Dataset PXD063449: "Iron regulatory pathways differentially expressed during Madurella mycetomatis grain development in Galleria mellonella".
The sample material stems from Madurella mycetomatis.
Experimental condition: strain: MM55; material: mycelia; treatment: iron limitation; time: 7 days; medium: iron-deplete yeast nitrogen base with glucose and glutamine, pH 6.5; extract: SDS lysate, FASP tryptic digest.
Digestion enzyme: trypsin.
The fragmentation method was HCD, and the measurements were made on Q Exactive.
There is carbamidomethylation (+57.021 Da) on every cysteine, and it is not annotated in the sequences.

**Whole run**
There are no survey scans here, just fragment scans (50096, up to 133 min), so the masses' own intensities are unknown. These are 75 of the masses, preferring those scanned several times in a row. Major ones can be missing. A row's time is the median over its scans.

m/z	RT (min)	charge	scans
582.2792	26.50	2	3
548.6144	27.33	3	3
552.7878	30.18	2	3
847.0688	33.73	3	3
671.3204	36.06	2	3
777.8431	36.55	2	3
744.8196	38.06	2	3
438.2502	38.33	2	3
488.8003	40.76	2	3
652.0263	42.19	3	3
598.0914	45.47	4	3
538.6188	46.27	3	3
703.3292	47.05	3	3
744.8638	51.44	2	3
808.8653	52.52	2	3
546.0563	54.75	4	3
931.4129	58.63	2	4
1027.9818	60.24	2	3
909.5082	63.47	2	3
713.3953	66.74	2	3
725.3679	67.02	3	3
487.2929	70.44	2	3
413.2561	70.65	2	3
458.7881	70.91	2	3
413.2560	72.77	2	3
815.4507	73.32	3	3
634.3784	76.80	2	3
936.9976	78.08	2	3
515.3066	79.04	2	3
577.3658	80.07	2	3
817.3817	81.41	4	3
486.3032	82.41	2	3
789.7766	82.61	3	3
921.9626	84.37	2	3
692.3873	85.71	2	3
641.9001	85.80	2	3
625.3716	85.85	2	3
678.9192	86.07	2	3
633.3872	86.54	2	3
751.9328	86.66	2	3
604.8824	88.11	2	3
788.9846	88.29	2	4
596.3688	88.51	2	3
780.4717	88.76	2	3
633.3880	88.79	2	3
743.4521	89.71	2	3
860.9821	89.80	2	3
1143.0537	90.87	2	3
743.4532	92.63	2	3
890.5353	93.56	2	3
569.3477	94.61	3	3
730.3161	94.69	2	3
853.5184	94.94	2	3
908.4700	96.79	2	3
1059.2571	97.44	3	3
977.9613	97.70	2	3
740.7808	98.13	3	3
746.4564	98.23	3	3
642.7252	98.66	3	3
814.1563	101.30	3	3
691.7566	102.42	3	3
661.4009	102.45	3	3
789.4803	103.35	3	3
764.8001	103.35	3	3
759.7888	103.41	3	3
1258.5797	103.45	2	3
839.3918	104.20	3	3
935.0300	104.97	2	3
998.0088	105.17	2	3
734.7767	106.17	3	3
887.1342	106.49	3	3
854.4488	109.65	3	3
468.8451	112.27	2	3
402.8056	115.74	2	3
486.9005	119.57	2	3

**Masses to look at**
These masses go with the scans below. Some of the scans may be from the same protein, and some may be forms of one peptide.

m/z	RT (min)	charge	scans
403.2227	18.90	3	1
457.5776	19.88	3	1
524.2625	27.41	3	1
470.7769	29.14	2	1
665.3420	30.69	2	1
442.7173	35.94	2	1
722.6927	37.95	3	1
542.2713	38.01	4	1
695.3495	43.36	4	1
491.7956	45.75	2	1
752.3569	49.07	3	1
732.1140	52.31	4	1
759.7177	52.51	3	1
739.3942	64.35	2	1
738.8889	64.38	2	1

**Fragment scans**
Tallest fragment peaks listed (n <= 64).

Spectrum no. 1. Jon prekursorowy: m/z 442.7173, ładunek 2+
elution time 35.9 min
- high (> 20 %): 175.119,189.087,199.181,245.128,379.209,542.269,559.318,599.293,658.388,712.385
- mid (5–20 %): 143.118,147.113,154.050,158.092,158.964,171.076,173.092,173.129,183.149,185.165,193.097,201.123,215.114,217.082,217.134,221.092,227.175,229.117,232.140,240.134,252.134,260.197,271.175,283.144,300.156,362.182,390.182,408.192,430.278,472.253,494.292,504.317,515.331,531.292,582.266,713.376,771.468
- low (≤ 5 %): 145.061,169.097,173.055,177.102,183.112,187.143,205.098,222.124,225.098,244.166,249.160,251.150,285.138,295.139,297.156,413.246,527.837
Ion assignments: 175.119 y1, 232.140 y2, 379.209 y3, 542.269 y4, 599.293 y5, 712.385 y6, 173.055 b2, 158.092 y1-NH3, 215.114 y2-NH3, 362.182 y3-NH3, 582.266 y5-NH3, 145.061 a2
Match: GDLGYFGR
Match confidence: 99%
Protein: Peptidyl-prolyl cis-trans isomerase (MMYC01_204163, A0A175W743)
Another precursor seems to contribute: ILVEAIAR (2+, m/z 442.78): 227.175 b2, 430.278 y4, 559.318 y5, 658.388 y6, 771.468 y7

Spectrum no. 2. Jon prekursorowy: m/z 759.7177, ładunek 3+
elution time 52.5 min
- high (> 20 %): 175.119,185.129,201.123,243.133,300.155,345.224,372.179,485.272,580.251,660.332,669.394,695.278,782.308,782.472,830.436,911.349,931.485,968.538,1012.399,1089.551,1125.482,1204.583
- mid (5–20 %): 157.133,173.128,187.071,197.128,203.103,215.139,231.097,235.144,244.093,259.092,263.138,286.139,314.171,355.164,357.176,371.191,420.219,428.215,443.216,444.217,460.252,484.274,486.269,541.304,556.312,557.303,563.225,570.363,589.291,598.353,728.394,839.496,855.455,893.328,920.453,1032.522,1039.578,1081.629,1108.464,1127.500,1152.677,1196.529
Ion assignments: 175.119 y1, 420.219 y4, 580.251 y5, 695.278 y6, 782.308 y7, 911.349 y8, 1012.399 y9, 1125.482 y10, 1196.529 y11, 485.272 b5, 598.353 b6, 669.394 b7, 782.472 b8, 839.496 b9, 968.538 b10, 1081.629 b11, 563.225 y5-NH3, 1108.464 y10-NH3, 920.453 b18-H2O++, 570.363 a6, 157.133 internal IA-CO, 185.129 internal IA, 187.071 internal GE, 197.128 internal LT-H2O, 203.103 internal TE-CO, 215.139 internal LT, 231.097 internal TE, 243.133 internal EI, 244.093 internal GGE, 300.155 internal GEI, 314.171 internal EIA, 357.176 internal GGEI, 371.191 internal GEIA
Match: IKGGEIALGELALTESDCSSAR
Match confidence: 99%
Protein: Peptidyl-prolyl cis-trans isomerase (MMYC01_204163, A0A175W743)

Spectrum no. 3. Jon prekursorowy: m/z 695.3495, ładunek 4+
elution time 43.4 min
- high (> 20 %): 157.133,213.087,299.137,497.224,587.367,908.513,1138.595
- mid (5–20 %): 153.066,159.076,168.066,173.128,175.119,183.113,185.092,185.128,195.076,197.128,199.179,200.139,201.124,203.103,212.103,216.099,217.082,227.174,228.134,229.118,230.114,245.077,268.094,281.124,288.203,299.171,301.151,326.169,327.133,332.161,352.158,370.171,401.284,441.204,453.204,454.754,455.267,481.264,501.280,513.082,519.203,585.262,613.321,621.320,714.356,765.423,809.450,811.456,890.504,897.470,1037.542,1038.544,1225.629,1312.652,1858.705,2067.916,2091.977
Ion assignments: 175.119 y1, 288.203 y2, 401.284 y3, 587.367 y4, 811.456 y6, 908.513 y7, 454.754 y7++, 1037.542 y8, 1138.595 y9, 1225.629 y10, 613.321 y10++, 1312.652 y11, 185.128 b2, 897.470 b9, 890.504 y7-H2O, 197.128 b4-NH3++, 765.423 b8-H2O, 157.133 a2, 281.124 internal PNS-H2O, 299.137 internal PNS, 326.169 internal PDL, 370.171 internal PNSA, 585.262 internal PNSATN, 1038.544 y8 13C
Match: AIKPNSATNPDLDESSTEPSHWLIR
Match confidence: 99%
Protein: 2'-phosphotransferase (MMYC01_207906, A0A175VYR6)

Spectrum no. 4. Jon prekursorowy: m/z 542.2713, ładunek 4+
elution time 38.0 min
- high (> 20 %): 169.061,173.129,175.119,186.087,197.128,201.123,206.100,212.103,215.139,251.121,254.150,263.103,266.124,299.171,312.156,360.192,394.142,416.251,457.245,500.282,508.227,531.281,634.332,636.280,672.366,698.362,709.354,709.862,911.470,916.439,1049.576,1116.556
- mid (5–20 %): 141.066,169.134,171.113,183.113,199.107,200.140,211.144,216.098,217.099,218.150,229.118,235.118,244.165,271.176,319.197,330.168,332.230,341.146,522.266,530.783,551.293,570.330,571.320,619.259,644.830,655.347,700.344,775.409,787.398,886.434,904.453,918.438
Ion assignments: 175.119 y1, 500.282 y4, 571.320 y5, 775.409 y7, 904.453 y8, 530.783 y9++, 644.830 y11++, 709.354 y12++, 634.332 y18+++, 266.124 b2, 508.227 b5, 636.280 b7, 886.434 y8-H2O, 522.266 y9-NH3++, 700.344 y12-H2O++, 619.259 b7-NH3, 709.862 y12++ 13C
Match: HQAGNAGIELDREGFAPLDR
Match confidence: 99%
Protein: 2'-phosphotransferase (MMYC01_207906, A0A175VYR6)
Another precursor seems to contribute: MFDITVEDPNEKGK (3+, m/z 541.60): 332.230 y3, 394.142 b3, 672.366 y6, 787.398 y7, 916.439 y8, 1116.556 y10

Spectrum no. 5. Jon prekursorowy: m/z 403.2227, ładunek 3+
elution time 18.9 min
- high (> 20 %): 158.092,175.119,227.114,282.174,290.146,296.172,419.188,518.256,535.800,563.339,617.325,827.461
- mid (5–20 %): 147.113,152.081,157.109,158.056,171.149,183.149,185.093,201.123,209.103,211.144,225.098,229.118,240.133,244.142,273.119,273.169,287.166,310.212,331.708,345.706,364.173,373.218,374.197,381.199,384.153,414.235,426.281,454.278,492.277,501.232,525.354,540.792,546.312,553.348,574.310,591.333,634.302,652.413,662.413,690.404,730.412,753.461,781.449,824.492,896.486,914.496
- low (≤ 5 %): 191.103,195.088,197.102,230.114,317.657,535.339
Ion assignments: 175.119 y1, 290.146 y2, 419.188 y3, 518.256 y4, 617.325 y5, 730.412 y6, 827.461 y7, 414.235 y7++, 535.800 y9++, 225.098 b2, 381.199 b3, 191.103 b3++, 591.333 b5, 296.172 b5++, 690.404 b6, 345.706 b6++, 157.109 y1-H2O, 158.092 y1-NH3, 273.119 y2-NH3, 501.232 y4-NH3, 364.173 b3-NH3, 574.310 b5-NH3, 287.166 b5-H2O++, 197.102 a2, 563.339 a5, 662.413 a6, 183.149 internal PL-CO, 201.123 internal VE-CO, 211.144 internal PL, 229.118 internal VE, 244.142 internal SR, 310.212 internal PLV, 454.278 internal SRPL
Match: HSRPLVVEDR
Match confidence: 99%
Protein: Peptidyl-prolyl cis-trans isomerase (MMYC01_204163, A0A175W743)

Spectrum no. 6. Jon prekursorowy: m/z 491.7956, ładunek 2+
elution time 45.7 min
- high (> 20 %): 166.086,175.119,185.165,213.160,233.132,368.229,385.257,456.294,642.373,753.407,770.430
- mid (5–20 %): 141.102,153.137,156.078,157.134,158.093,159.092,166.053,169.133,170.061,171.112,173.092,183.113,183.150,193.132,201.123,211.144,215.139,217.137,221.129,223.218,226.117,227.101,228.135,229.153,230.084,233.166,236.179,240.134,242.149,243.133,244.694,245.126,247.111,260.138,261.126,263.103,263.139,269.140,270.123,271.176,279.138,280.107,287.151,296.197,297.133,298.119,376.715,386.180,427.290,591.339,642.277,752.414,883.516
Ion assignments: 175.119 y1, 385.257 y3, 456.294 y4, 642.373 y5, 770.430 y6, 883.516 y7, 213.160 b2, 158.093 y1-NH3, 271.176 y2-NH3, 368.229 y3-NH3, 753.407 y6-NH3, 185.165 a2, 183.150 internal PI-CO, 211.144 internal PI, 242.149 internal LQ, 386.180 internal QWA, 159.092 imm. W
Match: VLQWAPIR
Match confidence: 99%
Protein: 2'-phosphotransferase (MMYC01_207906, A0A175VYR6)

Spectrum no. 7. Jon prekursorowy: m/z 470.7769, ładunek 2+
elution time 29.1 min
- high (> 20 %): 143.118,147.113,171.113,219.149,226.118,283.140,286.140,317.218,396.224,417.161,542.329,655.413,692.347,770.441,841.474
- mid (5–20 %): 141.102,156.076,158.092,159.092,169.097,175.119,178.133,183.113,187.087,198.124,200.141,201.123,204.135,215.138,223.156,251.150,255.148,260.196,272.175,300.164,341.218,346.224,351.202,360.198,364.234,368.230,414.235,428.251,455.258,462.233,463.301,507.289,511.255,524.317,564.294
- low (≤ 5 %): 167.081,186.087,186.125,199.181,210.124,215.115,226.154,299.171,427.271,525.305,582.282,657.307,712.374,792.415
Ion assignments: 147.113 y1, 260.196 y2, 317.218 y3, 542.329 y5, 655.413 y6, 770.441 y7, 841.474 y8, 171.113 b2, 286.140 b3, 428.251 y4-NH3, 525.305 y5-NH3, 143.118 a2, 158.092 internal QG-CO, 186.087 internal QG, 198.124 internal PQ-CO, 226.118 internal PQ, 283.140 internal PQG, 299.171 internal QGL, 396.224 internal LPQG
Match: VADLPQGLK
Match confidence: 99%
Protein: 2'-phosphotransferase (MMYC01_207906, A0A175VYR6)

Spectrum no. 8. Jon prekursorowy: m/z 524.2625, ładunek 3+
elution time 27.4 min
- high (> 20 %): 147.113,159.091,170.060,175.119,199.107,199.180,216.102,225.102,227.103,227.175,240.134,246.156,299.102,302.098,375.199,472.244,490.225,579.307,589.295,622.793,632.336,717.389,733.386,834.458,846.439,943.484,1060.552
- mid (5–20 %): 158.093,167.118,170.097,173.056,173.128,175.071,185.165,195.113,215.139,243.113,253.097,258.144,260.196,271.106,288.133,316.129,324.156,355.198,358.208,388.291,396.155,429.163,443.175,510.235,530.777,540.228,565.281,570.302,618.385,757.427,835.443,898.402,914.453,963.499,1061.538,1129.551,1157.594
Ion assignments: 147.113 y1, 260.196 y2, 388.291 y3, 618.385 y5, 834.458 y7, 963.499 y8, 1060.552 y9, 530.777 y9++, 1157.594 y10, 579.307 y10++, 316.129 b2, 510.235 b4, 570.302 y10-H2O++, 288.133 a2, 159.091 imm. W
Match: WEPPPETDTEKLK as its M+1 isotope
Match confidence: 90%
Protein: Peptidyl-prolyl cis-trans isomerase (MMYC01_204163, A0A175W743)

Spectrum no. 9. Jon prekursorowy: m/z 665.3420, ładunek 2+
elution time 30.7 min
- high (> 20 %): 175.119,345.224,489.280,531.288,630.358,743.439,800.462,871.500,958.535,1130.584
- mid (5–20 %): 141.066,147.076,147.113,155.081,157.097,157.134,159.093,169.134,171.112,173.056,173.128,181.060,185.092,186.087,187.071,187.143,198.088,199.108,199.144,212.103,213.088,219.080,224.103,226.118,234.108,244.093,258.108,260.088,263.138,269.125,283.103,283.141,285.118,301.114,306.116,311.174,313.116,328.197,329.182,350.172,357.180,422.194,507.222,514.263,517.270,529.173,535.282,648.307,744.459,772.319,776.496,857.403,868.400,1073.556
Ion assignments: 175.119 y1, 345.224 y3, 531.288 y5, 630.358 y6, 743.439 y7, 800.462 y8, 871.500 y9, 958.535 y10, 1073.556 y11, 1130.584 y12, 328.197 y3-NH3, 514.263 y5-NH3, 157.097 internal VG, 171.112 internal GL, 173.056 internal GD, 186.087 internal GAG, 187.071 internal GE, 244.093 internal AGD, 258.108 internal GEA, 260.088 internal GDS, 301.114 internal GAGD, 329.182 internal SAGL, 357.180 internal VGEA
Match: AGAGDSAGLVGEAVR
Match confidence: 99%
Protein: Uncharacterized protein (MMYC01_208913, A0A175VSH3)

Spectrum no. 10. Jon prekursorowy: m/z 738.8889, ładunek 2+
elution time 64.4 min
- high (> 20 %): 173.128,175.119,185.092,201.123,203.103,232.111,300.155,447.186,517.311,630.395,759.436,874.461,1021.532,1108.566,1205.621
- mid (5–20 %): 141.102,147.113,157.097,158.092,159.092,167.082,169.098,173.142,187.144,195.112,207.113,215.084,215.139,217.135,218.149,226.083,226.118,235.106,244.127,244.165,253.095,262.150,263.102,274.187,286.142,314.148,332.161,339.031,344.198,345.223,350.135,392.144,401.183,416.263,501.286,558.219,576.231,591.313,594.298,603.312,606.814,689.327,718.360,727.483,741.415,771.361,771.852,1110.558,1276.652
Ion assignments: 175.119 y1, 274.187 y2, 345.223 y3, 416.263 y4, 517.311 y5, 630.395 y6, 759.436 y7, 874.461 y8, 1021.532 y9, 1108.566 y10, 1205.621 y11, 1276.652 y12, 201.123 b2, 603.312 b6, 158.092 y1-NH3, 741.415 y7-H2O, 594.298 y11-H2O++, 173.128 a2, 244.165 a3, 141.102 internal AP-CO, 157.097 internal PS-CO, 167.082 internal PS-H2O, 169.098 internal AP, 185.092 internal PS, 187.144 internal IT-CO, 207.113 internal SF-CO, 215.139 internal IT, 226.118 internal TAA-H2O, 235.106 internal SF, 244.127 internal TAA, 263.102 internal FD, 314.148 internal PSF-H2O, 332.161 internal PSF, 350.135 internal SFD, 392.144 internal FDE, 447.186 internal PSFD, 576.231 internal PSFDE
Match: SLAPSFDEITAAVR
Match confidence: 99%
Protein: 2'-phosphotransferase (MMYC01_207906, A0A175VYR6)

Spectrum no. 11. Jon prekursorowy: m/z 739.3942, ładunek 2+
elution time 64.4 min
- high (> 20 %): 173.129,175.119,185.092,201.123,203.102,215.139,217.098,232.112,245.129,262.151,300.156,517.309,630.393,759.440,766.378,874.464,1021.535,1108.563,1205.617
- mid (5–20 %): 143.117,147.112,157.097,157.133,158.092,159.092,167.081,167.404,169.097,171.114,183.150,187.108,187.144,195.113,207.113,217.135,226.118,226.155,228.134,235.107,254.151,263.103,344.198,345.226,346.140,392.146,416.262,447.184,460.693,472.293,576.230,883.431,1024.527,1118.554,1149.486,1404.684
Ion assignments: 175.119 y1, 345.226 y3, 416.262 y4, 517.309 y5, 630.393 y6, 759.440 y7, 874.464 y8, 1021.535 y9, 1108.563 y10, 1205.617 y11, 201.123 b2, 158.092 y1-NH3, 254.151 b3-H2O, 173.129 a2, 143.117 internal AV-CO, 157.097 internal PS-CO, 167.081 internal PS-H2O, 169.097 internal AP, 171.114 internal AV, 185.092 internal PS, 187.144 internal IT-CO, 207.113 internal SF-CO, 215.139 internal IT, 217.098 internal SF-H2O, 235.107 internal SF, 263.103 internal FD, 392.146 internal FDE, 576.230 internal PSFDE
Match: SLAPSFDEITAAVR as its M+1 isotope
Match confidence: 90%
Protein: 2'-phosphotransferase (MMYC01_207906, A0A175VYR6)

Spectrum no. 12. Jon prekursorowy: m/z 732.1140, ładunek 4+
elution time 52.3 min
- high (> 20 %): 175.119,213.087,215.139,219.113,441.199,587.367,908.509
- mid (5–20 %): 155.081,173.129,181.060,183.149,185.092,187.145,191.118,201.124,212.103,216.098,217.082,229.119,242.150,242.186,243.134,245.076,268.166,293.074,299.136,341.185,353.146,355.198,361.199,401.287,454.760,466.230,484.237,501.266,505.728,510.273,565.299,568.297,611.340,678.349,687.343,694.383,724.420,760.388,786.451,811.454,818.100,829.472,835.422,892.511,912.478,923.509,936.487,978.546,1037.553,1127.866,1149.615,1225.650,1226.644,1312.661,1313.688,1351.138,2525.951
Compared with scan 3, this peptide measures about 147.06 Da heavier. The peaks in common include scan 3's y3, y4, y6, y7, y7++, y8, y10 and y11.
Ion assignments: 175.119 y1, 401.287 y3, 587.367 y4, 724.420 y5, 242.150 y5+++, 811.454 y6, 908.509 y7, 454.760 y7++, 1037.553 y8, 1225.650 y10, 1312.661 y11, 835.422 y14++, 219.113 b2, 510.273 y8-H2O++, 912.478 b9-H2O, 191.118 a2, 299.136 internal PNS, 441.199 internal PDLD, 1226.644 y10 13C
Match: FAIKPNSATNPDLDESSTEPSHWLIR
Match confidence: 90%
Protein: 2'-phosphotransferase (MMYC01_207906, A0A175VYR6)

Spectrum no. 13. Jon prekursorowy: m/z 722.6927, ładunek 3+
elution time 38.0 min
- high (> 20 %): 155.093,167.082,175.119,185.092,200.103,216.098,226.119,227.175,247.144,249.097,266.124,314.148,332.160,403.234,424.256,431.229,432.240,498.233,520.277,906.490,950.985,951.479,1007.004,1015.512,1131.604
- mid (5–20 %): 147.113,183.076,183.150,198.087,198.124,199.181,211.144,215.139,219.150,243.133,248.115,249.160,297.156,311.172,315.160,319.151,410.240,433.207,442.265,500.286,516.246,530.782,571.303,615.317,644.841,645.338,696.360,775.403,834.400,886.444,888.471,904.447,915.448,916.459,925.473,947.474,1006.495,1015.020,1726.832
Same neutral mass as scan 4, at another charge and at about the same time. The peaks in common include scan 4's b2, y1, y4, y7, y8, y9++ and y11++.
Ion assignments: 175.119 y1, 403.234 y3, 500.286 y4, 775.403 y7, 904.447 y8, 530.782 y9++, 644.841 y11++, 915.448 y17++, 950.985 y18++, 1015.020 y19++, 266.124 b2, 886.444 y8-H2O, 1006.495 y19-NH3++, 248.115 b2-H2O, 249.097 b2-NH3, 319.151 b3-H2O, 314.148 internal AGNA, 645.338 y11++ 13C, 951.479 y18++ 13C, 1007.004 y19-NH3++ 13C
Match: HQAGNAGIELDREGFAPLDR
Match confidence: 99%
Protein: 2'-phosphotransferase (MMYC01_207906, A0A175VYR6)

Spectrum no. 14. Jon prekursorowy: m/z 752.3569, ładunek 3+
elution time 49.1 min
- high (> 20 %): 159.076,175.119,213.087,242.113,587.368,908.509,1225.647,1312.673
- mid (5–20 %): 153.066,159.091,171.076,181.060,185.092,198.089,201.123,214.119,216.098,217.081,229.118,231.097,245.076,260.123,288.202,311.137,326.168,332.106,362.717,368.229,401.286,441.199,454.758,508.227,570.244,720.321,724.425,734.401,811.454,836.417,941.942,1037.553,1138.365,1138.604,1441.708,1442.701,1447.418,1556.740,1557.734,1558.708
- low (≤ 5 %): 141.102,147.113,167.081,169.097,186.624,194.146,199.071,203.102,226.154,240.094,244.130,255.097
Compared with scan 3, this peptide measures about 523.32 Da lighter. The peaks in common include scan 3's y4, y6, y7, y7++, y8, y9, y10 and y11.
Ion assignments: 175.119 y1, 288.202 y2, 401.286 y3, 587.368 y4, 724.425 y5, 362.717 y5++, 811.454 y6, 908.509 y7, 454.758 y7++, 1037.553 y8, 1138.604 y9, 1225.647 y10, 1312.673 y11, 1441.708 y12, 1556.740 y13, 159.076 b2, 260.123 b3, 242.113 b3-H2O, 167.081 internal PS-H2O, 185.092 internal PS, 198.089 internal TN-H2O, 199.071 internal ES-H2O, 201.123 internal DL-CO, 203.102 internal TE-CO, 213.087 internal PD, 216.098 internal TN, 217.081 internal ES, 229.118 internal DL, 231.097 internal TE, 245.076 internal DE, 326.168 internal PDL, 332.106 internal DES, 441.199 internal PDLD, 508.227 internal PSHW, 570.244 internal PDLDE, 734.401 internal PSHWLI, 159.091 imm. W, 1442.701 y12 13C, 1557.734 y13 13C
Match: SATNPDLDESSTEPSHWLIR
Match confidence: 99%
Protein: 2'-phosphotransferase (MMYC01_207906, A0A175VYR6)

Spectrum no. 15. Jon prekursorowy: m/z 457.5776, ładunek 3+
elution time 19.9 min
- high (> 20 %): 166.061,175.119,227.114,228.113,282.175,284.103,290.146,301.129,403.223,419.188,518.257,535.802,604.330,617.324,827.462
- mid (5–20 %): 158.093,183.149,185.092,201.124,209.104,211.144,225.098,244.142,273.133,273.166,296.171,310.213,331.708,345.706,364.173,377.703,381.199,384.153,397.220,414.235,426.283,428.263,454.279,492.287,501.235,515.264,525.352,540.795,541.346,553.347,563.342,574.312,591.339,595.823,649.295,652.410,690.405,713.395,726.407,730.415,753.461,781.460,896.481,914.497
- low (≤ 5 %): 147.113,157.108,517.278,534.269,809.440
Compared with scan 5, the neutral mass is about 163.06 Da heavier. Recurring here: that scan's y2, y3, y4, y5, y6, y7, y7++ and y9++. Shifted by that mass, divided by the ion's charge: scan 5's b5++ to 377.703 (b6++ here).
Ion assignments: 175.119 y1, 290.146 y2, 419.188 y3, 518.257 y4, 617.324 y5, 730.415 y6, 827.462 y7, 414.235 y7++, 492.287 y8++, 535.802 y9++, 604.330 y10++, 403.223 y10+++, 301.129 b2, 377.703 b6++, 157.108 y1-H2O, 158.093 y1-NH3, 501.235 y4-NH3, 595.823 y10-NH3++, 273.133 a2, 183.149 internal PL-CO, 211.144 internal PL, 225.098 internal HS, 244.142 internal SR, 310.213 internal PLV, 381.199 internal HSR, 454.279 internal SRPL
Match: YHSRPLVVEDR
Match confidence: 99%
Protein: Peptidyl-prolyl cis-trans isomerase (MMYC01_204163, A0A175W743)

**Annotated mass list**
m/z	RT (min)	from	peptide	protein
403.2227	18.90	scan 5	HSRPLVVEDR	Peptidyl-prolyl cis-trans isomerase (A0A175W743)
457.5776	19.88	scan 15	YHSRPLVVEDR	Peptidyl-prolyl cis-trans isomerase (A0A175W743)
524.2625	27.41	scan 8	WEPPPETDTEKLK as its M+1 isotope	Peptidyl-prolyl cis-trans isomerase (A0A175W743)
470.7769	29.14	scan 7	VADLPQGLK	2'-phosphotransferase (A0A175VYR6)
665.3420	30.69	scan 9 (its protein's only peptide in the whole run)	AGAGDSAGLVGEAVR	Uncharacterized protein (A0A175VSH3) (rests on one peptide)
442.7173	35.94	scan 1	GDLGYFGR	Peptidyl-prolyl cis-trans isomerase (A0A175W743)
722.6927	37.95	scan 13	HQAGNAGIELDREGFAPLDR	2'-phosphotransferase (A0A175VYR6)
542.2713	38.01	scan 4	HQAGNAGIELDREGFAPLDR	2'-phosphotransferase (A0A175VYR6)
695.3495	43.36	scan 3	AIKPNSATNPDLDESSTEPSHWLIR	2'-phosphotransferase (A0A175VYR6)
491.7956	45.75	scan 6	VLQWAPIR	2'-phosphotransferase (A0A175VYR6)
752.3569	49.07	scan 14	SATNPDLDESSTEPSHWLIR	2'-phosphotransferase (A0A175VYR6)
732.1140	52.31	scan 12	FAIKPNSATNPDLDESSTEPSHWLIR	2'-phosphotransferase (A0A175VYR6)
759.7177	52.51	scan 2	IKGGEIALGELALTESDCSSAR	Peptidyl-prolyl cis-trans isomerase (A0A175W743)
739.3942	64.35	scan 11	SLAPSFDEITAAVR as its M+1 isotope	2'-phosphotransferase (A0A175VYR6)
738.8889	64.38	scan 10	SLAPSFDEITAAVR	2'-phosphotransferase (A0A175VYR6)

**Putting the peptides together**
- Scans 1, 2, 5, 8 and 15: 5 peptides of Peptidyl-prolyl cis-trans isomerase (MMYC01_204163, A0A175W743). These scans cover residues 36-48, 54-64, 110-131 and 134-141 of its 193 residues.
- Scans 3, 4, 6, 7, 10, 11, 12, 13 and 14: 7 peptides of 2'-phosphotransferase (MMYC01_207906, A0A175VYR6). These scans cover residues 56-97, 104-129 and 276-284 of its 300 residues.